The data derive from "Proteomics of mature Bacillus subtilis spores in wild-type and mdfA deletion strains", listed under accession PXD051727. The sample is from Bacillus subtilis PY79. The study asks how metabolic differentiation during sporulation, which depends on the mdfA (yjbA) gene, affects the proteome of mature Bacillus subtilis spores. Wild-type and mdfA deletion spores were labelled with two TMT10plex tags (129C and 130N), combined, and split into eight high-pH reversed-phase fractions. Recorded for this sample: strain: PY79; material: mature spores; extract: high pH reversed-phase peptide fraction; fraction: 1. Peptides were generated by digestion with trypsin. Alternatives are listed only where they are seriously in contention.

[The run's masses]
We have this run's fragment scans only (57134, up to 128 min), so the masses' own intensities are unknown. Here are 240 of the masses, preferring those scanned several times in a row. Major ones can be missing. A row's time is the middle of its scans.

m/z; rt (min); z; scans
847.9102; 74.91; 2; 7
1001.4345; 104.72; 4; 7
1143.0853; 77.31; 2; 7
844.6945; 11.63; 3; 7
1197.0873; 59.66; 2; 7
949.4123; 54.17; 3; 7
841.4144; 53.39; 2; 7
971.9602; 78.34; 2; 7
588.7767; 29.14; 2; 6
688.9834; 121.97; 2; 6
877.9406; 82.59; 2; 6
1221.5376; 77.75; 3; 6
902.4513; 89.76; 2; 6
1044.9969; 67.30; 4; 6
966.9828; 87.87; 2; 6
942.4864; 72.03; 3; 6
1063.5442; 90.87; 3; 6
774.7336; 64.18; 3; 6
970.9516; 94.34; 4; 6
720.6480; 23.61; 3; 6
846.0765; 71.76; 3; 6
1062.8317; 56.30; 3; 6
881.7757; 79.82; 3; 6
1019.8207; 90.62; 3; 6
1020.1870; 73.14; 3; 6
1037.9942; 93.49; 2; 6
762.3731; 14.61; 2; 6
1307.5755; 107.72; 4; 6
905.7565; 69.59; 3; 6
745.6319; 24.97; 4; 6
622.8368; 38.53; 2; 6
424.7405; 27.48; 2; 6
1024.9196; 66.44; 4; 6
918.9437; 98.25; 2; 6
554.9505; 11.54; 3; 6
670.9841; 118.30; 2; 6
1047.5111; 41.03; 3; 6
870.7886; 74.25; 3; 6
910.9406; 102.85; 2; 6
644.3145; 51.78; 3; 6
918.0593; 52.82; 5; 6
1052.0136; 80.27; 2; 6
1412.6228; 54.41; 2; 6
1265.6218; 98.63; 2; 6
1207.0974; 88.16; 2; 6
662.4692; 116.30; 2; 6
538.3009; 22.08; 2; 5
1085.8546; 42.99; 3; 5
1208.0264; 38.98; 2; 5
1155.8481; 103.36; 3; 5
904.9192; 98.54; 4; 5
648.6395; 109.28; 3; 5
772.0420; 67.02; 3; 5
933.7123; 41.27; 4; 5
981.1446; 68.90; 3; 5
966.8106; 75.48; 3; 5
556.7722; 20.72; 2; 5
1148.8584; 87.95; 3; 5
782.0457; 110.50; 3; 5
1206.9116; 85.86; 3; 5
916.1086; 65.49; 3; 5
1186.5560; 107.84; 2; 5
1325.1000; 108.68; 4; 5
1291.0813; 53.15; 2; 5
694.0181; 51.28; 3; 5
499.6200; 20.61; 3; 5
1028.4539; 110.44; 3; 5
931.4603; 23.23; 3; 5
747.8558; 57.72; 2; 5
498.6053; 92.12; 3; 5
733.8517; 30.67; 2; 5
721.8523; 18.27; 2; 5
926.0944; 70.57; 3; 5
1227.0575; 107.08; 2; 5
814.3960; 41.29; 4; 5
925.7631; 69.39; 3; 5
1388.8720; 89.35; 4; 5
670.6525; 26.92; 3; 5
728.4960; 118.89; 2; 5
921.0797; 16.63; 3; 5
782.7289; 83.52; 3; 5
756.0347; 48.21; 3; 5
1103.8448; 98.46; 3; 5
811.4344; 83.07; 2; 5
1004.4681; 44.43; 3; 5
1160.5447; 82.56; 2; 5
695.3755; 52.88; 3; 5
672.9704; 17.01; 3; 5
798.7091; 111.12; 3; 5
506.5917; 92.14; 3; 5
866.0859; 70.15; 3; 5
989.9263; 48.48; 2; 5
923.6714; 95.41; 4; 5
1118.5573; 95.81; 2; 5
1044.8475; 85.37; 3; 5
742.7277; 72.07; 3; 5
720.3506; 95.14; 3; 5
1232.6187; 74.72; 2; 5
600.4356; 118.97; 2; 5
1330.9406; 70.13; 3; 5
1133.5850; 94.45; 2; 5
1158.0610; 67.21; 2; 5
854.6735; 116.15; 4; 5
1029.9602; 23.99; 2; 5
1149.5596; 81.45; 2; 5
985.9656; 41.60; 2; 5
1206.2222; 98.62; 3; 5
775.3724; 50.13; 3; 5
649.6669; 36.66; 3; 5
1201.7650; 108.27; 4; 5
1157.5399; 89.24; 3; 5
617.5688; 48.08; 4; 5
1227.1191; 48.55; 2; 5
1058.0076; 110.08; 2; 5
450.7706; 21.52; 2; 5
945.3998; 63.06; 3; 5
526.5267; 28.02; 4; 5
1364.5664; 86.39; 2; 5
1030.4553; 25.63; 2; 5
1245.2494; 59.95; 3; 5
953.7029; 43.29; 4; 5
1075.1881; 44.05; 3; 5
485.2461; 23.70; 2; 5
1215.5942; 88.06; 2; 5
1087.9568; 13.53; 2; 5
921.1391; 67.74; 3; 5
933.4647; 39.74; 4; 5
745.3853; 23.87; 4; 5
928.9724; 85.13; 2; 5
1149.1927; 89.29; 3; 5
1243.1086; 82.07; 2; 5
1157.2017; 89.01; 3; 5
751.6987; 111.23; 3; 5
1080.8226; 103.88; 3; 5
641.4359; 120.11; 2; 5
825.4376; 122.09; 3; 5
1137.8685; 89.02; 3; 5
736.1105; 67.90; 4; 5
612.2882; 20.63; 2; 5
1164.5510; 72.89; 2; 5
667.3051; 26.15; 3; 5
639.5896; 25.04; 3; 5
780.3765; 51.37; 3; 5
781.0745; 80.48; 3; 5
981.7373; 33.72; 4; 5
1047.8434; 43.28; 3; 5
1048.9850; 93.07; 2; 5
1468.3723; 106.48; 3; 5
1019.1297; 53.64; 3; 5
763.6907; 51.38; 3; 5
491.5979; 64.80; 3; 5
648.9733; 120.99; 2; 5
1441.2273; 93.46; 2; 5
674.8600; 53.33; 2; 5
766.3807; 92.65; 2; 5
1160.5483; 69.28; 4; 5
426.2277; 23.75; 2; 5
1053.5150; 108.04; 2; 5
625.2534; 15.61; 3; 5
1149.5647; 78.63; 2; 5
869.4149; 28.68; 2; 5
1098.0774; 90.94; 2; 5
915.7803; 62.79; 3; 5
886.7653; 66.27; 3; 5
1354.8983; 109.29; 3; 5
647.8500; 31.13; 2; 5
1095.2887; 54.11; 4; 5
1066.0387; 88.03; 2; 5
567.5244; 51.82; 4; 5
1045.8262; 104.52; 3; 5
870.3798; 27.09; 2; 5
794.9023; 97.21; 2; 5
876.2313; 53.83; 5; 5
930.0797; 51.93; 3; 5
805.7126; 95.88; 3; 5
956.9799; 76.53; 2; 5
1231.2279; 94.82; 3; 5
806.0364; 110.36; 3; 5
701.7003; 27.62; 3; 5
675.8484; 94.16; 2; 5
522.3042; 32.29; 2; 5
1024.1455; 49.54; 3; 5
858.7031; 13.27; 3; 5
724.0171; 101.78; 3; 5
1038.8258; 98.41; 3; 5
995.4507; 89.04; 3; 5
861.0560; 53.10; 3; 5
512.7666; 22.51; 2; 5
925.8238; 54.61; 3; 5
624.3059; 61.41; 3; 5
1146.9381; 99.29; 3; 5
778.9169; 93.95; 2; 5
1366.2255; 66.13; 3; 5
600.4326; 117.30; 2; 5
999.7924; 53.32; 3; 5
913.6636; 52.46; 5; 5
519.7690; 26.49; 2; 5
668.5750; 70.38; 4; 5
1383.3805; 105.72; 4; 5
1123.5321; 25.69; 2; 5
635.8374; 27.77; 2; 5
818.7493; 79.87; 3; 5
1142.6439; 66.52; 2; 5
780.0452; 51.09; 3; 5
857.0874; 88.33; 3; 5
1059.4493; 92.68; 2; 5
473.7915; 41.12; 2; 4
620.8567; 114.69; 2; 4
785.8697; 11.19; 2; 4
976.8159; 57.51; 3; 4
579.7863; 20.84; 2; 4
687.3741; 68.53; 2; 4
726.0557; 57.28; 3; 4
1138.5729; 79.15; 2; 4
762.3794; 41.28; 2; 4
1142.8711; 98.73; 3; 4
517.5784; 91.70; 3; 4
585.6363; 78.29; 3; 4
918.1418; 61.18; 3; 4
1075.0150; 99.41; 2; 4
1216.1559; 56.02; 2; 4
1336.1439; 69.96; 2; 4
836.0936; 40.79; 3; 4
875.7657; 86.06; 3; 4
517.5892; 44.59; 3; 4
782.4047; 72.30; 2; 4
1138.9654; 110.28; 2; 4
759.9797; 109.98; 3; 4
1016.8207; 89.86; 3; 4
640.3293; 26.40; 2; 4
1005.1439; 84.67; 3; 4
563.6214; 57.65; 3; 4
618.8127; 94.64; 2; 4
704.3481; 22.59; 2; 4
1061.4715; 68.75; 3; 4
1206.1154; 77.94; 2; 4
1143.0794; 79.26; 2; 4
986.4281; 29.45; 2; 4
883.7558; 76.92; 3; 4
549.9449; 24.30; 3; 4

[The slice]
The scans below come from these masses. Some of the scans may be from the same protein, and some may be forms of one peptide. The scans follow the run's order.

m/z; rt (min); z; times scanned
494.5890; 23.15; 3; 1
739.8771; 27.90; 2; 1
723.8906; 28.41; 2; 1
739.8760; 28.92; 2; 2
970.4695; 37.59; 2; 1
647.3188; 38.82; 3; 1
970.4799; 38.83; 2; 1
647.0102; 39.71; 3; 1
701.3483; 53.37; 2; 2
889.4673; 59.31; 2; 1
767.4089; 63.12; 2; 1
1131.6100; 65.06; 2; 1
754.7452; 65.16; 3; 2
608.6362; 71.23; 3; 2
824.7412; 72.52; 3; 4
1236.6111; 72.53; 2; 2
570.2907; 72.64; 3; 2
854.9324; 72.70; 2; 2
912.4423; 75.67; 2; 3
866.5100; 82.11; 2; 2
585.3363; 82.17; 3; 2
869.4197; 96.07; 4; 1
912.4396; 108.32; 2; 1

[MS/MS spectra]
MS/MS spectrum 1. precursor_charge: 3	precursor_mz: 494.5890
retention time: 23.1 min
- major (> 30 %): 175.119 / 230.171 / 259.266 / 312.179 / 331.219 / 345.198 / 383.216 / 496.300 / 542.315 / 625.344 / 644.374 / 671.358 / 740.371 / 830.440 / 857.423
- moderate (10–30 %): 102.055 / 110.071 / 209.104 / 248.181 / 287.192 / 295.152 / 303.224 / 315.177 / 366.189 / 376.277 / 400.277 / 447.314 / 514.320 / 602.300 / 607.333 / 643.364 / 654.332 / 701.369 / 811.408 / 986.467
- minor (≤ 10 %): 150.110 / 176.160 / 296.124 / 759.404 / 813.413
Proposed peptides:
1) [+229.1629]-TPNEADEIAHR [99%]
Source protein: DEAD-box ATP-dependent RNA helicase CshB (cshB, P54475)
Peak assignments: 102.055 imm. E | 110.071 imm. H | 175.119 y1 | 209.104 internal AH | 230.171 whole tag | 295.152 y2-NH3 | 303.224 a1 | 312.179 y2 | 331.219 b1 | 366.189 y3-NH3 | 383.216 y3 | 400.277 a2 | 496.300 y4 | 514.320 a3 | 542.315 b3 | 607.333 y5-H2O | 625.344 y5 | 643.364 a4 | 654.332 b10²⁺ | 671.358 b4 | 740.371 y6 | 811.408 y7 | 857.423 b6 | 986.467 b7

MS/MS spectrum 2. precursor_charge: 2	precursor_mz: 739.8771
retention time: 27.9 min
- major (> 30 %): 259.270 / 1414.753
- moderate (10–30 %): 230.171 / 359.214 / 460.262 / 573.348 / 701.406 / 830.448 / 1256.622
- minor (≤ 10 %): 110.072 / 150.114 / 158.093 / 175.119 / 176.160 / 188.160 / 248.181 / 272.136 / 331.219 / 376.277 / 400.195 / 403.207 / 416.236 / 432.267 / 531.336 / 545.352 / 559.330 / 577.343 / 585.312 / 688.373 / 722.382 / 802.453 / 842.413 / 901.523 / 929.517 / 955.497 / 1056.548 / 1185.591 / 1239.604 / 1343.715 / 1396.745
Proposed peptides:
1) [+229.1629]-ETIQEVM[+15.9949]NNR [99%]
Source protein: Uncharacterized UDP-glucosyltransferase YojK (yojK, O31853)
Peak assignments: 158.093 y1-NH3 | 175.119 y1 | 230.171 whole tag | 272.136 y2-NH3 | 331.219 a1 | 359.214 b1 | 403.207 y3 | 432.267 a2 | 460.262 b2 | 545.352 a3 | 573.348 b3 | 585.312 y5-CH4SO | 701.406 b4 | 802.453 a5 | 830.448 b5 | 842.413 y7-CH4SO | 901.523 a6 | 929.517 b6 | 955.497 y8-CH4SO | 1056.548 y9-CH4SO

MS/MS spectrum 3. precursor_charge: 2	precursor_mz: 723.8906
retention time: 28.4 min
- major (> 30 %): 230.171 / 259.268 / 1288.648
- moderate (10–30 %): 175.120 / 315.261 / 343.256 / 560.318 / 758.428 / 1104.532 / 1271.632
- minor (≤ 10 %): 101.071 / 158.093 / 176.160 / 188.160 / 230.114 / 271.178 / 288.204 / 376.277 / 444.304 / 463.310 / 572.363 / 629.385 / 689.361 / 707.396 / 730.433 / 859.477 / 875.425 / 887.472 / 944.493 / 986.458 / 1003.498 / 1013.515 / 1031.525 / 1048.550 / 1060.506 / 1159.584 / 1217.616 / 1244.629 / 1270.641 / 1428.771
Proposed peptides:
1) [+229.1629]-ITQGEEGSQIR [99%]
Source protein: DEAD-box ATP-dependent RNA helicase CshB (cshB, P54475)
Peak assignments: 101.071 imm. Q | 158.093 y1-NH3 | 175.120 y1 | 230.171 whole tag | 271.178 y2-NH3 | 288.204 y2 | 315.261 a1 | 343.256 b1 | 444.304 b2 | 560.318 y5 | 572.363 b3 | 629.385 b4 | 689.361 y6 | 730.433 a5 | 758.428 b5 | 859.477 a6 | 875.425 y8 | 887.472 b6 | 944.493 b7 | 986.458 y9-NH3 | 1013.515 b8-H2O | 1031.525 b8 | 1104.532 y10 | 1159.584 b9

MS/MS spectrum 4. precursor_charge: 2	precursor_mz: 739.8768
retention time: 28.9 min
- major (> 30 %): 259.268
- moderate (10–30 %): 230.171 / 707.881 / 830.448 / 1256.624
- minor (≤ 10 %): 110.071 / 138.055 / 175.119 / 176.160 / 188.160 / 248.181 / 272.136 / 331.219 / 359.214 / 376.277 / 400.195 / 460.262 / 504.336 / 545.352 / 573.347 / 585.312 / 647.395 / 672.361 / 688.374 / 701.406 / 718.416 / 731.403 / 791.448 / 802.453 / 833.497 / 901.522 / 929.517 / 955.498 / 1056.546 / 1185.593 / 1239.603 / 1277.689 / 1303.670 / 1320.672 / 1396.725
Same precursor as scan 2. Shared peaks include scan 2's b1, b2, b3, b4, b5, b6 and y1.
Proposed peptides:
1) [+229.1629]-ETIQEVM[+15.9949]NNR [99%]
Source protein: Uncharacterized UDP-glucosyltransferase YojK (yojK, O31853)
Peak assignments: 175.119 y1 | 230.171 whole tag | 272.136 y2-NH3 | 331.219 a1 | 359.214 b1 | 460.262 b2 | 545.352 a3 | 573.347 b3 | 585.312 y5-CH4SO | 701.406 b4 | 707.881 precursor-CH4SO²⁺ | 802.453 a5 | 830.448 b5 | 901.522 a6 | 929.517 b6 | 955.498 y8-CH4SO | 1056.546 y9-CH4SO

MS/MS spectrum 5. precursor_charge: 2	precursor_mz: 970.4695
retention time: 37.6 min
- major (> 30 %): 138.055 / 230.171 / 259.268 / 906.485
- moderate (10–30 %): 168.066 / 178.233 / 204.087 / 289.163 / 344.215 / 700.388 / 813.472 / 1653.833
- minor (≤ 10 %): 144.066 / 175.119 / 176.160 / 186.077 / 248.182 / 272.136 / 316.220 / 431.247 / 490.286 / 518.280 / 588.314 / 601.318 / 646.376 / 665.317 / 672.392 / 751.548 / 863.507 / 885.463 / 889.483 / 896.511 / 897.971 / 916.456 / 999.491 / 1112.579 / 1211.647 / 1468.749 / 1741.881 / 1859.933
Proposed peptides:
1) [+229.1629]-NSSM[+15.9949]VLM[+15.9949]AQEVAENR [99%]
Source protein: Phosphate acyltransferase (plsX, P71018)
Peak assignments: 175.119 y1 | 230.171 whole tag | 272.136 y2-NH3 | 289.163 y2 | 316.220 a1 | 344.215 b1 | 431.247 b2 | 490.286 a3 | 518.280 b3 | 588.314 y5 | 601.318 b4-CH4SO | 665.317 b4 | 700.388 b5-CH4SO | 813.472 b6-CH4SO | 916.456 y8 | 999.491 y9-CH4SO | 1112.579 y10-CH4SO | 1211.647 y11-CH4SO

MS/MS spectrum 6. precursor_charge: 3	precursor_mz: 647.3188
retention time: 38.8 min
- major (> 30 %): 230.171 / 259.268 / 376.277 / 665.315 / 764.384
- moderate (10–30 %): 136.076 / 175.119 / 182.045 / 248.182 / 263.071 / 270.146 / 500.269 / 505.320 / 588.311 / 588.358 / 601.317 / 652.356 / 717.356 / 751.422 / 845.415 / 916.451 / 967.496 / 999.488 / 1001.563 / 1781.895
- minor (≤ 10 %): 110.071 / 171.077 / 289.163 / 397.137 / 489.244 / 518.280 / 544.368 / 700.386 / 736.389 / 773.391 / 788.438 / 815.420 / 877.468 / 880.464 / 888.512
The same neutral mass as scan 5, in a different charge state. Recurring here: that scan's b3, b4, y1, y2, y5 and y8.
Proposed peptides:
1) [+229.1629]-NSSM[+15.9949]VLM[+15.9949]AQEVAENR [99%]
Source protein: Phosphate acyltransferase (plsX, P71018)
Peak assignments: 175.119 y1 | 230.171 whole tag | 289.163 y2 | 489.244 y4 | 500.269 b3-H2O | 518.280 b3 | 588.311 y5 | 601.317 b4-CH4SO | 665.315 b4 | 700.386 b5-CH4SO | 717.356 y6 | 736.389 a5 | 764.384 b5 | 845.415 y7 | 877.468 b6 | 916.451 y8 | 999.488 y9-CH4SO

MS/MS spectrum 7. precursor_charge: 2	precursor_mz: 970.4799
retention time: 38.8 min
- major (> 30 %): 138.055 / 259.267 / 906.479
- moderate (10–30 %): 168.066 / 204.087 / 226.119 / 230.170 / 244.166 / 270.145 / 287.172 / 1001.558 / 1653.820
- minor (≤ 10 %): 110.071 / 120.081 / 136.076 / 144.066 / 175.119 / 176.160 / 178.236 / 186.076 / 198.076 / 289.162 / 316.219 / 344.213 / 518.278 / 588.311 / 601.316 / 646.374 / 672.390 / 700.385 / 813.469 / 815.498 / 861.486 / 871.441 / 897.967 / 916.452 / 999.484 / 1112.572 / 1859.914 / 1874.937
The same neutral mass as scan 6, in a different charge state and at about the same time. Shared peaks include scan 6's b3, y1, y2, y5 and y8.
Proposed peptides:
1) [+229.1629]-NSSM[+15.9949]VLM[+15.9949]AQEVAENR [90%]
Source protein: Phosphate acyltransferase (plsX, P71018)
Peak assignments: 175.119 y1 | 230.170 whole tag | 289.162 y2 | 316.219 a1 | 344.213 b1 | 518.278 b3 | 588.311 y5 | 601.316 b4-CH4SO | 700.385 b5-CH4SO | 813.469 b6-CH4SO | 916.452 y8 | 999.484 y9-CH4SO | 1112.572 y10-CH4SO

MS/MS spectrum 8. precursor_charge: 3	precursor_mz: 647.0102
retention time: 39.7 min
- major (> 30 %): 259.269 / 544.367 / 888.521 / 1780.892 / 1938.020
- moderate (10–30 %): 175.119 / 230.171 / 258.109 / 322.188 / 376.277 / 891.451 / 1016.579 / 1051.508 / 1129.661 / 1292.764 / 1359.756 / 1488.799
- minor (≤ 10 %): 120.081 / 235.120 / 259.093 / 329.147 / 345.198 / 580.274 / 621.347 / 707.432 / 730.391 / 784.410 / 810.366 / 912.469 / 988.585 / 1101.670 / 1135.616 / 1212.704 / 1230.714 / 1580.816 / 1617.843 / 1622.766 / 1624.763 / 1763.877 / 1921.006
Proposed peptides:
1) [+229.1629]-EK[+229.1629]GDQITEEEFR [99%]
Source protein: Cyclic-di-AMP phosphodiesterase PgpH (pgpH, P46344)
Peak assignments: 120.081 imm. F | 175.119 y1 | 230.171 whole tag | 322.188 y2 | 580.274 y4 | 810.366 y6 | 888.521 b4 | 988.585 a5 | 1016.579 b5 | 1051.508 y8 | 1101.670 a6 | 1129.661 b6 | 1212.704 b7-H2O | 1230.714 b7 | 1359.756 b8 | 1488.799 b9 | 1580.816 y11 | 1617.843 b10

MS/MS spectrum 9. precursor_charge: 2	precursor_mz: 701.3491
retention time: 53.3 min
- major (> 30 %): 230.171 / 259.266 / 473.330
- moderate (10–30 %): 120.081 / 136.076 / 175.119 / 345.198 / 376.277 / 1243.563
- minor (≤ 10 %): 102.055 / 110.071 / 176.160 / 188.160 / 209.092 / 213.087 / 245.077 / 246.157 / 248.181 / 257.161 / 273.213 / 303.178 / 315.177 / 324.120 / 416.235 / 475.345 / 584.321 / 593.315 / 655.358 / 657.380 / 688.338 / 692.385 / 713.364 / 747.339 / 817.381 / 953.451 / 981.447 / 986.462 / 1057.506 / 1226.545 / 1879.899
Proposed peptides:
1) [+229.1629]-ADSEDFSFVR [50%]
2) [+229.1629]-DASEDFSFVR [25%]
3) [+229.1629]-DEVDEYFVR as its M+1 isotope [10%]
Source protein: Cyclic-di-AMP phosphodiesterase PgpH (pgpH, P46344), if the peptide is right
Peak assignments, taking the likeliest candidate: 102.055 imm. E | 120.081 imm. F | 175.119 y1 | 230.171 whole tag | 257.161 y2-NH3 | 273.213 a1 | 416.235 b2 | 655.358 y5 | 747.339 b5 | 953.451 a7 | 981.447 b7 | 986.462 y8

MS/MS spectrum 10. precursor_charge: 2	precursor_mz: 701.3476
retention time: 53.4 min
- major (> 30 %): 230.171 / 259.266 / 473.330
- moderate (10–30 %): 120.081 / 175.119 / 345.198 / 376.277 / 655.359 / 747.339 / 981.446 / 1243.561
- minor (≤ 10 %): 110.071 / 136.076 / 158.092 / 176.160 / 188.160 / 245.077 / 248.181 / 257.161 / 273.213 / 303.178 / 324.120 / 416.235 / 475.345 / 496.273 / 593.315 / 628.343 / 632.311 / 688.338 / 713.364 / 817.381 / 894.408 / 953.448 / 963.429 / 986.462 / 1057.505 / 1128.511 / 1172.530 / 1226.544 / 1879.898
Proposed peptides:
1) [+229.1629]-ADSEDFSFVR [80%]
2) [+229.1629]-DASEDFSFVR [20%]
Source protein: Cyclic-di-AMP phosphodiesterase PgpH (pgpH, P46344), if the peptide is right
Peak assignments, taking the likeliest candidate: 120.081 imm. F | 158.092 y1-NH3 | 175.119 y1 | 230.171 whole tag | 257.161 y2-NH3 | 273.213 a1 | 416.235 b2 | 632.311 b4 | 655.359 y5 | 747.339 b5 | 894.408 b6 | 953.448 a7 | 963.429 b7-H2O | 981.446 b7 | 986.462 y8 | 1128.511 b8

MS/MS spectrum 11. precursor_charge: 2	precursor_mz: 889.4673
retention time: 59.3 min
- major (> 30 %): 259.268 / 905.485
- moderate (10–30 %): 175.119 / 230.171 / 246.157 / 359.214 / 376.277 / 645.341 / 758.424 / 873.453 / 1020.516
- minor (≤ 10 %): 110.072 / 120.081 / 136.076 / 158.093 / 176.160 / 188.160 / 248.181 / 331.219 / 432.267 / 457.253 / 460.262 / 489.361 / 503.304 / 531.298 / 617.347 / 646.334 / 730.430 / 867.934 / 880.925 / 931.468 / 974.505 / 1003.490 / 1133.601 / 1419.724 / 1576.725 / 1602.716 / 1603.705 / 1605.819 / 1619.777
Proposed peptides:
1) [+229.1629]-ETANIN[+0.9840]FIGNVEAR [95%]
Source protein: Phosphate acyltransferase (plsX, P71018)
Peak assignments: 120.081 imm. F | 158.093 y1-NH3 | 175.119 y1 | 230.171 whole tag | 246.157 y2 | 331.219 a1 | 359.214 b1 | 432.267 a2 | 460.262 b2 | 503.304 a3 | 531.298 b3 | 617.347 a4 | 645.341 b4 | 730.430 a5 | 758.424 b5 | 873.453 b6 | 905.485 y8 | 1003.490 b7-NH3 | 1020.516 b7 | 1133.601 b8 | 1419.724 y13

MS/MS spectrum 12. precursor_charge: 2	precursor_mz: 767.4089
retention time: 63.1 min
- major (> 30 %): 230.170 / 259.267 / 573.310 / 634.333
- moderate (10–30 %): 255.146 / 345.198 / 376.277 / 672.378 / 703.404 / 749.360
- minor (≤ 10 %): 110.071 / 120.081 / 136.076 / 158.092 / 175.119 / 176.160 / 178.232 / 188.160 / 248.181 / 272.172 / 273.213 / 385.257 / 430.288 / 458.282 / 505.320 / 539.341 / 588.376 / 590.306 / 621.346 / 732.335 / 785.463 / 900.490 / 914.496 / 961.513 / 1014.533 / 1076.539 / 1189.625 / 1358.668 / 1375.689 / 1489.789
Proposed peptides:
1) [+229.1629]-DIN[+0.9840]VIN[+0.9840]GGFTPR [99%]
Source protein: Uncharacterized protein YjdH (yjdH, O31649)
Peak assignments: 120.081 imm. F | 158.092 y1-NH3 | 175.119 y1 | 230.170 whole tag | 255.146 y2-NH3 | 272.172 y2 | 345.198 b1 | 430.288 a2 | 458.282 b2 | 573.310 b3 | 634.333 y6 | 672.378 b4 | 732.335 y7-NH3 | 749.360 y7 | 785.463 b5 | 900.490 b6 | 961.513 y9 | 1014.533 b8 | 1076.539 y10 | 1189.625 y11

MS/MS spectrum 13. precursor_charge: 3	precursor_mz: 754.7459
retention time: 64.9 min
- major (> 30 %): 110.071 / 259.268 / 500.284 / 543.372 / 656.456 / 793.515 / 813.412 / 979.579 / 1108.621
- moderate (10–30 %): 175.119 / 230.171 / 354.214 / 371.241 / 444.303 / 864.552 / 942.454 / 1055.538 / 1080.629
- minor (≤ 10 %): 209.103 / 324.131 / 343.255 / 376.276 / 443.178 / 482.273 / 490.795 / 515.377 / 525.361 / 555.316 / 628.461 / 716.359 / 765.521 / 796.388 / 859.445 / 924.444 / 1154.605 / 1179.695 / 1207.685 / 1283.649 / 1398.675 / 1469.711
Proposed peptides:
1) [+229.1629]-ITVLHADEVIEPTDEPVR [99%]
Source protein: Phosphate acyltransferase (plsX, P71018)
Peak assignments: 110.071 imm. H | 175.119 y1 | 209.103 internal HA | 230.171 whole tag | 324.131 internal HAD | 343.255 b1 | 354.214 y3-NH3 | 371.241 y3 | 443.178 internal EPTD | 444.303 b2 | 482.273 y4-H2O | 500.284 y4 | 515.377 a3 | 525.361 b3-H2O | 543.372 b3 | 628.461 a4 | 656.456 b4 | 716.359 y6 | 765.521 a5 | 793.515 b5 | 796.388 y7-NH3 | 813.412 y7 | 864.552 b6 | 924.444 y8-H2O | 942.454 y8 | 979.579 b7 | 1055.538 y9 | 1080.629 a8 | 1108.621 b8 | 1154.605 y10 | 1179.695 a9 | 1207.685 b9 | 1283.649 y11 | 1398.675 y12 | 1469.711 y13

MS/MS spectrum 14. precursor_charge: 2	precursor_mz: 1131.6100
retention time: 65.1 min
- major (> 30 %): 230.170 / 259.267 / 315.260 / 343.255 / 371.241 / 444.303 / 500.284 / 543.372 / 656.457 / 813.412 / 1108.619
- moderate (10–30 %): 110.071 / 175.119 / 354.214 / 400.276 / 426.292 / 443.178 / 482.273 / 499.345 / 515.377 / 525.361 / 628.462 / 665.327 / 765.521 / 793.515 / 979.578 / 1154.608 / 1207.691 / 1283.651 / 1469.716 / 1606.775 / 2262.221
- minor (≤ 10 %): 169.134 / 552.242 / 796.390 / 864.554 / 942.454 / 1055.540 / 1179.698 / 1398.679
Same neutral mass as scan 13, at another charge and at about the same time. Recurring here: that scan's y4, y7, y8, y9, y10, y11, y12 and y13.
Proposed peptides:
1) [+229.1629]-ITVLHADEVIEPTDEPVR [99%]
Source protein: Phosphate acyltransferase (plsX, P71018)
Peak assignments: 110.071 imm. H | 175.119 y1 | 230.170 whole tag | 315.260 a1 | 343.255 b1 | 354.214 y3-NH3 | 371.241 y3 | 426.292 b2-H2O | 443.178 internal EPTD | 444.303 b2 | 482.273 y4-H2O | 500.284 y4 | 515.377 a3 | 525.361 b3-H2O | 543.372 b3 | 628.462 a4 | 656.457 b4 | 765.521 a5 | 793.515 b5 | 796.390 y7-NH3 | 813.412 y7 | 864.554 b6 | 942.454 y8 | 979.578 b7 | 1055.540 y9 | 1108.619 b8 | 1154.608 y10 | 1179.698 a9 | 1207.691 b9 | 1283.651 y11 | 1398.679 y12 | 1469.716 y13 | 1606.775 y14 | 2262.221 precursor

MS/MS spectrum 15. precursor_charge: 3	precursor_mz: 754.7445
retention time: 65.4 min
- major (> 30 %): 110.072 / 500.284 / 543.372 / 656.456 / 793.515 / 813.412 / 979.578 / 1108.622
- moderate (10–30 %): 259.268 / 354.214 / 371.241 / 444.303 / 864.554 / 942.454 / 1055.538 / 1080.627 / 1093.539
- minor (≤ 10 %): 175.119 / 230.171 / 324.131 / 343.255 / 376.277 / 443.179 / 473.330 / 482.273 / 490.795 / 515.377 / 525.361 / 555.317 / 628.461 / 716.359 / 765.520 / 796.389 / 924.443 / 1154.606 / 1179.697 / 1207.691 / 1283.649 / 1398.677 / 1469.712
Same precursor as scan 13. Shared peaks include scan 13's y6, y7, y8, y9, y10, y11, y12 and y13.
Proposed peptides:
1) [+229.1629]-ITVLHADEVIEPTDEPVR [99%]
Source protein: Phosphate acyltransferase (plsX, P71018)
Peak assignments: 110.072 imm. H | 175.119 y1 | 230.171 whole tag | 324.131 internal HAD | 343.255 b1 | 354.214 y3-NH3 | 371.241 y3 | 443.179 internal EPTD | 444.303 b2 | 482.273 y4-H2O | 500.284 y4 | 515.377 a3 | 525.361 b3-H2O | 543.372 b3 | 628.461 a4 | 656.456 b4 | 716.359 y6 | 765.520 a5 | 793.515 b5 | 796.389 y7-NH3 | 813.412 y7 | 864.554 b6 | 924.443 y8-H2O | 942.454 y8 | 979.578 b7 | 1055.538 y9 | 1080.627 a8 | 1108.622 b8 | 1154.606 y10 | 1179.697 a9 | 1207.691 b9 | 1283.649 y11 | 1398.677 y12 | 1469.712 y13

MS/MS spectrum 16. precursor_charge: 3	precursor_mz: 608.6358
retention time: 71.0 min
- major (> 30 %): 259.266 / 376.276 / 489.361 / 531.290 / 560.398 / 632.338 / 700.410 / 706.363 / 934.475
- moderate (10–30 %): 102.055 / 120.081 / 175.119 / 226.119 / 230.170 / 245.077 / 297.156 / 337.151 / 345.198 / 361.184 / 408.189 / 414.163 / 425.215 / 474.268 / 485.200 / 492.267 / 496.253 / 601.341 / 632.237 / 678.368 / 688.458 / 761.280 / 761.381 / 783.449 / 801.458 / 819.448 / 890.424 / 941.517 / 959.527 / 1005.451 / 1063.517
Proposed peptides:
1) [+229.1629]-N[+0.9840]FDVLDEETGLADR [99%]
Source protein: Alkyl hydroperoxide reductase C (ahpC, P80239)
Peak assignments: 102.055 imm. E | 120.081 imm. F | 175.119 y1 | 230.170 whole tag | 245.077 internal DE | 345.198 b1 | 361.184 y3 | 474.268 y4 | 492.267 b2 | 531.290 y5 | 632.338 y6 | 678.368 a4 | 706.363 b4 | 761.381 y7 | 819.448 b5 | 890.424 y8 | 934.475 b6 | 1005.451 y9 | 1063.517 b7

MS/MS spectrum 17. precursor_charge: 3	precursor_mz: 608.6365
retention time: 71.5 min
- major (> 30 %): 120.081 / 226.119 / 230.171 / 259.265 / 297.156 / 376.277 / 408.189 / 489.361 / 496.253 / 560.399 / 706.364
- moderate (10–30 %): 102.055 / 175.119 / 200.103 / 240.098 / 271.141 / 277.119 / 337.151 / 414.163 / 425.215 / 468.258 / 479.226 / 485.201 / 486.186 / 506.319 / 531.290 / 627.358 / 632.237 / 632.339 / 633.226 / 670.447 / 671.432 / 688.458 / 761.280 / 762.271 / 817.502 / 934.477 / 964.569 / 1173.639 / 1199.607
The same precursor as scan 16. The peaks in common include that scan's b4, b6, y1, y5 and y6.
Proposed peptides:
1) [+229.1629]-N[+0.9840]FDVLDEETGLADR [55%]
Source protein: Alkyl hydroperoxide reductase C (ahpC, P80239), if the peptide is right
Peak assignments: 102.055 imm. E | 120.081 imm. F | 175.119 y1 | 230.171 whole tag | 531.290 y5 | 632.339 y6 | 706.364 b4 | 934.477 b6

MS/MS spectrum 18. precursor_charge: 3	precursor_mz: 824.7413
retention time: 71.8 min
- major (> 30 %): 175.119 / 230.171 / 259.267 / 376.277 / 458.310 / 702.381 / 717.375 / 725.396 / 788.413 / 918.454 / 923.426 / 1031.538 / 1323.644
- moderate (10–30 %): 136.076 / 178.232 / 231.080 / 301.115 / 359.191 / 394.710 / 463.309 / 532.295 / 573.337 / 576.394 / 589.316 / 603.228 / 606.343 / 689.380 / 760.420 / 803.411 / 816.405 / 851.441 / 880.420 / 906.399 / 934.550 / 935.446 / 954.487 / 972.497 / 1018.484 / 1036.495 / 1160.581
Proposed peptides:
1) [+229.1629]-AGSSGQAM[+15.9949]TIYELTDEDALVR [99%]
Source protein: DEAD-box ATP-dependent RNA helicase CshB (cshB, P54475)
Peak assignments: 136.076 imm. Y | 175.119 y1 | 230.171 whole tag | 458.310 y4 | 532.295 b4 | 573.337 y5 | 589.316 b5 | 689.380 a6 | 702.381 y6 | 717.375 b6 | 760.420 a7 | 788.413 b7 | 803.411 precursor-CH4SO³⁺ | 918.454 y8 | 935.446 b8 | 972.497 b9-CH4SO | 1018.484 b9-H2O | 1031.538 y9 | 1036.495 b9 | 1160.581 y10 | 1323.644 y11

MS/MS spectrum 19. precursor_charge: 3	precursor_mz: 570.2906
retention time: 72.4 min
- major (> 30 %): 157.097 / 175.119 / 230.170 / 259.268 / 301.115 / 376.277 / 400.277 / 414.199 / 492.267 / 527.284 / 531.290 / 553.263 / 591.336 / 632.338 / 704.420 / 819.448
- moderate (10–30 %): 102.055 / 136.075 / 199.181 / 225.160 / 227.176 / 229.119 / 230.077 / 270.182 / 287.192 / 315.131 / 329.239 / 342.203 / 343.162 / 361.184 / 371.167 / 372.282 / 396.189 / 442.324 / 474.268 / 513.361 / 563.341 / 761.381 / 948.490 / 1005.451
Against scan 16, this peptide measures about 115.04 Da lighter. The peaks in common include that scan's y1, y3, y4, y5, y6, y7 and y9. Moved by the same mass: scan 16's b4 to 591.336 (b3 here), b5 to 704.420 (b4 here), b6 to 819.448 (b5 here), b7 to 948.490 (b6 here).
Proposed peptides:
1) [+229.1629]-FDVLDEETGLADR [99%]
Source protein: Alkyl hydroperoxide reductase C (ahpC, P80239)
Peak assignments: 102.055 imm. E | 175.119 y1 | 229.119 internal LD | 230.170 whole tag | 361.184 y3 | 474.268 y4 | 492.267 b2 | 531.290 y5 | 563.341 a3 | 591.336 b3 | 632.338 y6 | 704.420 b4 | 761.381 y7 | 819.448 b5 | 948.490 b6 | 1005.451 y9

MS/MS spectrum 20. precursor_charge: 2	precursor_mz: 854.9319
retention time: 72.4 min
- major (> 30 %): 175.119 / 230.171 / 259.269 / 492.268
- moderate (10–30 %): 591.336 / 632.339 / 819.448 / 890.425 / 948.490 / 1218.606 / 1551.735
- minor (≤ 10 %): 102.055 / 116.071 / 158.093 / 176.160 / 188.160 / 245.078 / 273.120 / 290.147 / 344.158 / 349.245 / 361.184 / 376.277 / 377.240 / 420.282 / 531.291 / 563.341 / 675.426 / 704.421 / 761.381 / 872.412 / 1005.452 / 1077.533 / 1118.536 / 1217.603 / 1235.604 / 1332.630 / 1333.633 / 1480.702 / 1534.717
Same neutral mass as scan 19, in a different charge state and at about the same time. Recurring here: that scan's b5, b6, y1, y3, y5, y6, y7 and y9.
Proposed peptides:
1) [+229.1629]-FDVLDEETGLADR [99%]
Source protein: Alkyl hydroperoxide reductase C (ahpC, P80239)
Peak assignments: 102.055 imm. E | 158.093 y1-NH3 | 175.119 y1 | 230.171 whole tag | 245.078 internal DE | 273.120 y2-NH3 | 290.147 y2 | 344.158 y3-NH3 | 349.245 a1 | 361.184 y3 | 377.240 b1 | 492.268 b2 | 531.291 y5 | 563.341 a3 | 591.336 b3 | 632.339 y6 | 704.421 b4 | 761.381 y7 | 819.448 b5 | 872.412 y8-H2O | 890.425 y8 | 948.490 b6 | 1005.452 y9 | 1077.533 b7 | 1118.536 y10 | 1217.603 y11 | 1218.606 y11+i | 1235.604 b9 | 1332.630 y12 | 1333.633 y12+i

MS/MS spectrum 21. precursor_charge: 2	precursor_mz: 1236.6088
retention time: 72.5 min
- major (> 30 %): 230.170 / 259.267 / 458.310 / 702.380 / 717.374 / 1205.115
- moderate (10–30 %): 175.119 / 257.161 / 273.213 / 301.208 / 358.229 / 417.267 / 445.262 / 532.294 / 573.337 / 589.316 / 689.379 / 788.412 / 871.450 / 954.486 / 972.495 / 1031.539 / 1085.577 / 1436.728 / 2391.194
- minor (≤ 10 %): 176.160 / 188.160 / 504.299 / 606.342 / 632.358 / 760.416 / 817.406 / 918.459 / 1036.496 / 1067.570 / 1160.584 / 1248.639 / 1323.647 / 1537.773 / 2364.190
The same neutral mass as scan 18, in a different charge state. The peaks in common include scan 18's y1, y4, y5, y6, y8, y9, y10 and y11.
Proposed peptides:
1) [+229.1629]-AGSSGQAM[+15.9949]TIYELTDEDALVR [99%]
Source protein: DEAD-box ATP-dependent RNA helicase CshB (cshB, P54475)
Peak assignments: 175.119 y1 | 230.170 whole tag | 257.161 y2-NH3 | 273.213 a1 | 301.208 b1 | 358.229 b2 | 417.267 a3 | 445.262 b3 | 458.310 y4 | 504.299 a4 | 532.294 b4 | 573.337 y5 | 589.316 b5 | 689.379 a6 | 702.380 y6 | 717.374 b6 | 760.416 a7 | 788.412 b7 | 817.406 y7 | 871.450 b8-CH4SO | 918.459 y8 | 972.495 b9-CH4SO | 1031.539 y9 | 1036.496 b9 | 1085.577 b10-CH4SO | 1160.584 y10 | 1248.639 b11-CH4SO | 1323.647 y11 | 1436.728 y12 | 1537.773 y13

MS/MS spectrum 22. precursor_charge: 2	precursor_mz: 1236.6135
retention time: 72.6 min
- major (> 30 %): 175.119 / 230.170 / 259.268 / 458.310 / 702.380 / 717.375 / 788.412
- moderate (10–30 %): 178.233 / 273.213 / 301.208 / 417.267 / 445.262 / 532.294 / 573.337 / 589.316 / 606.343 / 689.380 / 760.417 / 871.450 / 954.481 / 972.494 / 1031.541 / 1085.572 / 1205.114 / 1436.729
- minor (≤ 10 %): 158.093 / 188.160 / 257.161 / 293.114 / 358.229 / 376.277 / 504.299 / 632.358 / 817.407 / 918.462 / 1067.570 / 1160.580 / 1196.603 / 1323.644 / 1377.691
Same precursor as scan 21 and at about the same time. Recurring here: that scan's y5, y6, y7, y8, y9, y10, y11 and y12.
Proposed peptides:
1) [+229.1629]-AGSSGQAM[+15.9949]TIYELTDEDALVR [99%]
Source protein: DEAD-box ATP-dependent RNA helicase CshB (cshB, P54475)
Peak assignments: 158.093 y1-NH3 | 175.119 y1 | 230.170 whole tag | 257.161 y2-NH3 | 273.213 a1 | 293.114 internal YE | 301.208 b1 | 358.229 b2 | 417.267 a3 | 445.262 b3 | 458.310 y4 | 504.299 a4 | 532.294 b4 | 573.337 y5 | 589.316 b5 | 689.380 a6 | 702.380 y6 | 717.375 b6 | 760.417 a7 | 788.412 b7 | 817.407 y7 | 871.450 b8-CH4SO | 918.462 y8 | 972.494 b9-CH4SO | 1031.541 y9 | 1160.580 y10 | 1323.644 y11 | 1377.691 b12-CH4SO | 1436.729 y12

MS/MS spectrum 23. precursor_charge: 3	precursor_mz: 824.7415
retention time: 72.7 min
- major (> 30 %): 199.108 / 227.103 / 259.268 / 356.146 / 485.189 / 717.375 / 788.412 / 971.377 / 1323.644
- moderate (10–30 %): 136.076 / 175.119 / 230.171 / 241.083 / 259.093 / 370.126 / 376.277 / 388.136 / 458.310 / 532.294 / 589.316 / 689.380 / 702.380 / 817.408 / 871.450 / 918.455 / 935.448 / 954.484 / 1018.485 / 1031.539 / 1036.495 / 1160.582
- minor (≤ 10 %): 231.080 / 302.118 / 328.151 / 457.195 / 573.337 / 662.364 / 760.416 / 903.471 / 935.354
Same neutral mass as scan 21, in a different charge state and at about the same time. The peaks in common include that scan's y4, y5, y6, y7, y8, y9, y10 and y11.
Proposed peptides:
1) [+229.1629]-AGSSGQAM[+15.9949]TIYELTDEDALVR [99%]
Source protein: DEAD-box ATP-dependent RNA helicase CshB (cshB, P54475)
Peak assignments: 136.076 imm. Y | 175.119 y1 | 230.171 whole tag | 458.310 y4 | 532.294 b4 | 573.337 y5 | 589.316 b5 | 689.380 a6 | 702.380 y6 | 717.375 b6 | 760.416 a7 | 788.412 b7 | 817.408 y7 | 871.450 b8-CH4SO | 918.455 y8 | 935.448 b8 | 1018.485 b9-H2O | 1031.539 y9 | 1036.495 b9 | 1160.582 y10 | 1323.644 y11

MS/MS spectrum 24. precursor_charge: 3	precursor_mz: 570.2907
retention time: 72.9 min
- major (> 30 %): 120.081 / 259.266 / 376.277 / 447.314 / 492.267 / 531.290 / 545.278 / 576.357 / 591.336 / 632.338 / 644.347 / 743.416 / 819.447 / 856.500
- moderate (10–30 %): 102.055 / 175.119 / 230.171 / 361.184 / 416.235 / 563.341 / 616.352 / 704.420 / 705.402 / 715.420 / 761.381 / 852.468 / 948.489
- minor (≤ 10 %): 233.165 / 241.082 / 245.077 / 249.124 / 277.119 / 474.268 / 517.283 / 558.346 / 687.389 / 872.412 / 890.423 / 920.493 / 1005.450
The same precursor as scan 19. Shared peaks include that scan's b6, y1, y3, y4, y5, y6, y7 and y9.
Proposed peptides:
1) [+229.1629]-FDVLDEETGLADR [99%]
Source protein: Alkyl hydroperoxide reductase C (ahpC, P80239)
Peak assignments: 102.055 imm. E | 120.081 imm. F | 175.119 y1 | 230.171 whole tag | 245.077 internal DE | 361.184 y3 | 474.268 y4 | 492.267 b2 | 531.290 y5 | 563.341 a3 | 591.336 b3 | 632.338 y6 | 704.420 b4 | 761.381 y7 | 819.447 b5 | 872.412 y8-H2O | 890.423 y8 | 920.493 a6 | 948.489 b6 | 1005.450 y9

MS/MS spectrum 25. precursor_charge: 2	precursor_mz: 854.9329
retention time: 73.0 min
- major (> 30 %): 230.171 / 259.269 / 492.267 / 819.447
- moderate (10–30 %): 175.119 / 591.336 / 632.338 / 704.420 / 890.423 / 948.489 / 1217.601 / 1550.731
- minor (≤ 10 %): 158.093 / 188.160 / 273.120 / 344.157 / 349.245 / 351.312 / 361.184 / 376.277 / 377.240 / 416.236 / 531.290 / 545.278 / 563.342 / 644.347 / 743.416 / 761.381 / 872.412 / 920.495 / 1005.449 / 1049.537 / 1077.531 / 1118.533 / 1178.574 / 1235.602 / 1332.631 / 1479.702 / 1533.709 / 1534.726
Same neutral mass as scan 24, at another charge and at about the same time. Recurring here: scan 24's b6, y1, y3, y5, y6, y7, y8 and y9.
Proposed peptides:
1) [+229.1629]-FDVLDEETGLADR [99%]
Source protein: Alkyl hydroperoxide reductase C (ahpC, P80239)
Peak assignments: 158.093 y1-NH3 | 175.119 y1 | 230.171 whole tag | 273.120 y2-NH3 | 344.157 y3-NH3 | 349.245 a1 | 361.184 y3 | 377.240 b1 | 492.267 b2 | 531.290 y5 | 563.342 a3 | 591.336 b3 | 632.338 y6 | 704.420 b4 | 761.381 y7 | 819.447 b5 | 872.412 y8-H2O | 890.423 y8 | 920.495 a6 | 948.489 b6 | 1005.449 y9 | 1049.537 a7 | 1077.531 b7 | 1118.533 y10 | 1178.574 b8 | 1217.601 y11 | 1235.602 b9 | 1332.631 y12

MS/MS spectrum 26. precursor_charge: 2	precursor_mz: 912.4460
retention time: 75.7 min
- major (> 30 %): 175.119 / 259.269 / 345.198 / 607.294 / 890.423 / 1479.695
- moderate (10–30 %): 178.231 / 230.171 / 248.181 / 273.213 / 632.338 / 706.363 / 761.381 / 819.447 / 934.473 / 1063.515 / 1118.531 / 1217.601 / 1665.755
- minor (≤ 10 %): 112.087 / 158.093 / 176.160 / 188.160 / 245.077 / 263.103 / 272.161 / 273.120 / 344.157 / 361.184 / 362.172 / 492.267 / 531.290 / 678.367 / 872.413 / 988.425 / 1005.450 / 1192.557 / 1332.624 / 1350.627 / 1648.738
The same neutral mass as scan 16, at another charge, but 5 min later. Shared peaks include that scan's b7, y1, y3, y5, y6, y7, y8 and y9.
Proposed peptides:
1) [+229.1629]-N[+0.9840]FDVLDEETGLADR [99%]
Source protein: Alkyl hydroperoxide reductase C (ahpC, P80239)
Peak assignments: 112.087 imm. R-NH3 | 158.093 y1-NH3 | 175.119 y1 | 230.171 whole tag | 245.077 internal DE | 263.103 internal FD | 272.161 internal TGL | 273.120 y2-NH3 | 344.157 y3-NH3 | 345.198 b1 | 361.184 y3 | 362.172 internal FDV | 492.267 b2 | 531.290 y5 | 607.294 b3 | 632.338 y6 | 678.367 a4 | 706.363 b4 | 761.381 y7 | 819.447 b5 | 872.413 y8-H2O | 890.423 y8 | 934.473 b6 | 988.425 y9-NH3 | 1005.450 y9 | 1063.515 b7 | 1118.531 y10 | 1192.557 b8 | 1217.601 y11 | 1332.624 y12 | 1350.627 b10 | 1479.695 y13

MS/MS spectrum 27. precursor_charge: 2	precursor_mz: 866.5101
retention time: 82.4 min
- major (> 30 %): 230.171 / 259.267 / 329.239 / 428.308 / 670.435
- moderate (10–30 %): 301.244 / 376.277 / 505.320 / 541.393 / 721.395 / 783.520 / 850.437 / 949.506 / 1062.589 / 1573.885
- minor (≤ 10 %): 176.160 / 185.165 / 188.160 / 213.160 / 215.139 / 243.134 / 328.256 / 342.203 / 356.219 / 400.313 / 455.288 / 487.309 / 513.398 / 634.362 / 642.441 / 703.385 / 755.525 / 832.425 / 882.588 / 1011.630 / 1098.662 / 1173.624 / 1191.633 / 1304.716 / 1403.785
Proposed peptides:
1) [+229.1629]-VVIELVESEEK[+229.1629] [99%]
Source protein: Co-chaperonin GroES (groES, P28599)
Peak assignments: 185.165 internal VI-CO | 213.160 internal VI | 215.139 internal IE-CO | 230.171 whole tag | 243.134 internal IE | 301.244 a1 | 329.239 b1 | 342.203 internal VIE | 356.219 internal IEL | 376.277 y1 | 400.313 a2 | 428.308 b2 | 455.288 internal VIEL | 487.309 y2-H2O | 505.320 y2 | 513.398 a3 | 541.393 b3 | 634.362 y3 | 642.441 a4 | 670.435 b4 | 703.385 y4-H2O | 721.395 y4 | 755.525 a5 | 783.520 b5 | 832.425 y5-H2O | 850.437 y5 | 882.588 b6 | 949.506 y6 | 1011.630 b7 | 1062.589 y7 | 1098.662 b8 | 1173.624 y8-H2O | 1191.633 y8 | 1304.716 y9 | 1403.785 y10

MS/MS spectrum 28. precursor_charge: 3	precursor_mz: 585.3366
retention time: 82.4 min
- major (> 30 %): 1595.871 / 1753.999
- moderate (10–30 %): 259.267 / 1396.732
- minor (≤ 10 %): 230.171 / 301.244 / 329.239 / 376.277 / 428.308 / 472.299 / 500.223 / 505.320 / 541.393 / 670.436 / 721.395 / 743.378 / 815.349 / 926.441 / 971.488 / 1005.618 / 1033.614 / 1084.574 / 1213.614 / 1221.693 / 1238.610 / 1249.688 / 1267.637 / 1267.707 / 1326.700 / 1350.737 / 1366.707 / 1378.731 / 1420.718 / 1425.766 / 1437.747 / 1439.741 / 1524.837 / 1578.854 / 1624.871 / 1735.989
Against scan 27, the neutral mass is about 21.98 Da heavier. Shared peaks include scan 27's b1, b2, b3, b4, y1, y2 and y4. Moved by the same mass: that scan's b7 to 1033.614, y6 to 971.488, y7 to 1084.574, y8 to 1213.614, y9 to 1326.700.
Proposed peptides:
1) [+229.1629]-VVIELVESEEK[+229.1629] + a sodium ion in place of a proton (+21.982 Da) (site open) [90%]
Source protein: Co-chaperonin GroES (groES, P28599)
Peak assignments: 230.171 whole tag | 301.244 a1 | 329.239 b1 | 376.277 y1 | 428.308 b2 | 505.320 y2 | 541.393 b3 | 670.436 b4 | 721.395 y4 | 971.488 y6 | 1005.618 a7 | 1033.614 b7 | 1084.574 y7 | 1213.614 y8 | 1221.693 a9 | 1249.688 b9 | 1326.700 y9 | 1350.737 a10 | 1378.731 b10 | 1425.766 y10 | 1753.999 precursor

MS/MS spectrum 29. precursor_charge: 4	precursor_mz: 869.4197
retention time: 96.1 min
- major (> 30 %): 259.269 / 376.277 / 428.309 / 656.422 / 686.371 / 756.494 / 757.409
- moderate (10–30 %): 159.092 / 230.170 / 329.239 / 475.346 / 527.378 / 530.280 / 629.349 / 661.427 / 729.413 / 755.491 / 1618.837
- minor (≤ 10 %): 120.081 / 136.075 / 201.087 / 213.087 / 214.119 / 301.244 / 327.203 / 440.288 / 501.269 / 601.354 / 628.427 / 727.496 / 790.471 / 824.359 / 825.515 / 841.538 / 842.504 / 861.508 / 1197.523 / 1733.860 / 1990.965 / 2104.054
Proposed peptides:
1) AFNEDPDTHAVIM[+15.9949]IGEIGGTAEEEAAEWVK[+229.1629] [60%]
Source protein: Succinate--CoA ligase [ADP-forming] subunit alpha (sucD, P80865), if the peptide is right
Peak assignments: 120.081 imm. F | 159.092 imm. W | 230.170 whole tag | 376.277 y1 | 475.346 y2 | 661.427 y3 | 790.471 y4 | 861.508 y5 | 1197.523 b11

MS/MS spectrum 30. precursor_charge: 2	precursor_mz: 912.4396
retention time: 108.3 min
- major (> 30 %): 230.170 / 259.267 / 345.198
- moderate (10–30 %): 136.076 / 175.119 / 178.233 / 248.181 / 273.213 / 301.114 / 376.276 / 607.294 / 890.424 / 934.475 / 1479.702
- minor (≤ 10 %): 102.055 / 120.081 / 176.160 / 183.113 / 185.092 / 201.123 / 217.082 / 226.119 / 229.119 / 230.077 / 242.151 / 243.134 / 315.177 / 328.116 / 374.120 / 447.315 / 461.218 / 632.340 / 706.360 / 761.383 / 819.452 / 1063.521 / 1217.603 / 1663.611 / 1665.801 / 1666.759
Same precursor as scan 26, but 33 min later. The peaks in common include that scan's b6, b7, y1, y6, y7, y8, y11 and y13.
Proposed peptides:
1) [+229.1629]-N[+0.9840]FDVLDEETGLADR [90%]
Source protein: Alkyl hydroperoxide reductase C (ahpC, P80239)
Peak assignments: 102.055 imm. E | 120.081 imm. F | 175.119 y1 | 230.170 whole tag | 242.151 internal GLA | 345.198 b1 | 374.120 internal DEE | 607.294 b3 | 632.340 y6 | 706.360 b4 | 761.383 y7 | 819.452 b5 | 890.424 y8 | 934.475 b6 | 1063.521 b7 | 1217.603 y11 | 1479.702 y13

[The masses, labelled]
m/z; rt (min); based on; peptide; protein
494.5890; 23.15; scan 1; [+229.1629]-TPNEADEIAHR; cshB
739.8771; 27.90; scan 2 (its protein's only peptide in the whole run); [+229.1629]-ETIQEVM[+15.9949]NNR; yojK (rests on one peptide)
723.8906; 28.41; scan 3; [+229.1629]-ITQGEEGSQIR; cshB
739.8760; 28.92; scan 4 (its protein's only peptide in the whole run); [+229.1629]-ETIQEVM[+15.9949]NNR; yojK (rests on one peptide)
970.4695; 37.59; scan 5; [+229.1629]-NSSM[+15.9949]VLM[+15.9949]AQEVAENR; plsX
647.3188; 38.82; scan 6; [+229.1629]-NSSM[+15.9949]VLM[+15.9949]AQEVAENR; plsX
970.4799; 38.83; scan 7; [+229.1629]-NSSM[+15.9949]VLM[+15.9949]AQEVAENR; plsX
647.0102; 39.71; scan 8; [+229.1629]-EK[+229.1629]GDQITEEEFR; pgpH
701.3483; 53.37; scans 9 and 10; [+229.1629]-ADSEDFSFVR (uncertain); pgpH, if the peptide is right
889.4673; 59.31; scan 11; [+229.1629]-ETANIN[+0.9840]FIGNVEAR; plsX
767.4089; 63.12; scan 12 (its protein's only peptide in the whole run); [+229.1629]-DIN[+0.9840]VIN[+0.9840]GGFTPR; yjdH (rests on one peptide)
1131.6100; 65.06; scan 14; [+229.1629]-ITVLHADEVIEPTDEPVR; plsX
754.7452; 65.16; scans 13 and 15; [+229.1629]-ITVLHADEVIEPTDEPVR; plsX
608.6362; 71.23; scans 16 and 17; [+229.1629]-N[+0.9840]FDVLDEETGLADR; ahpC
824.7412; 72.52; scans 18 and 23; [+229.1629]-AGSSGQAM[+15.9949]TIYELTDEDALVR; cshB
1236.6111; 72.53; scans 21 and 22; [+229.1629]-AGSSGQAM[+15.9949]TIYELTDEDALVR; cshB
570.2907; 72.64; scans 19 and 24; [+229.1629]-FDVLDEETGLADR; ahpC
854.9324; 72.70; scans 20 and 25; [+229.1629]-FDVLDEETGLADR; ahpC
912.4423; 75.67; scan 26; [+229.1629]-N[+0.9840]FDVLDEETGLADR; ahpC
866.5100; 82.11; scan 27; [+229.1629]-VVIELVESEEK[+229.1629]; groES
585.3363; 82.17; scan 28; [+229.1629]-VVIELVESEEK[+229.1629] and a sodium ion in place of a proton (+21.982 Da), position not fixed by the fragments; groES
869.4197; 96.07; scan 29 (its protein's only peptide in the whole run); AFNEDPDTHAVIM[+15.9949]IGEIGGTAEEEAAEWVK[+229.1629] (uncertain); sucD, if the peptide is right (rests on one peptide)
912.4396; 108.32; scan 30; [+229.1629]-N[+0.9840]FDVLDEETGLADR; ahpC

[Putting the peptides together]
- Scans 1, 3, 18, 21, 22 and 23: 3 peptides of DEAD-box ATP-dependent RNA helicase CshB (cshB, P54475). These scans cover residues 95-105, 339-359 and 392-402 of its 438 residues.
- Scans 5, 6, 7, 11, 13, 14 and 15: 3 peptides of Phosphate acyltransferase (plsX, P71018). These scans cover residues 53-70, 77-91 and 198-211 of its 333 residues.
- Scans 16, 19, 20, 24, 25, 26 and 30: 2 peptides of Alkyl hydroperoxide reductase C (ahpC, P80239). These scans cover residues 107-120 of its 187 residues. Scan 17 may belong here too.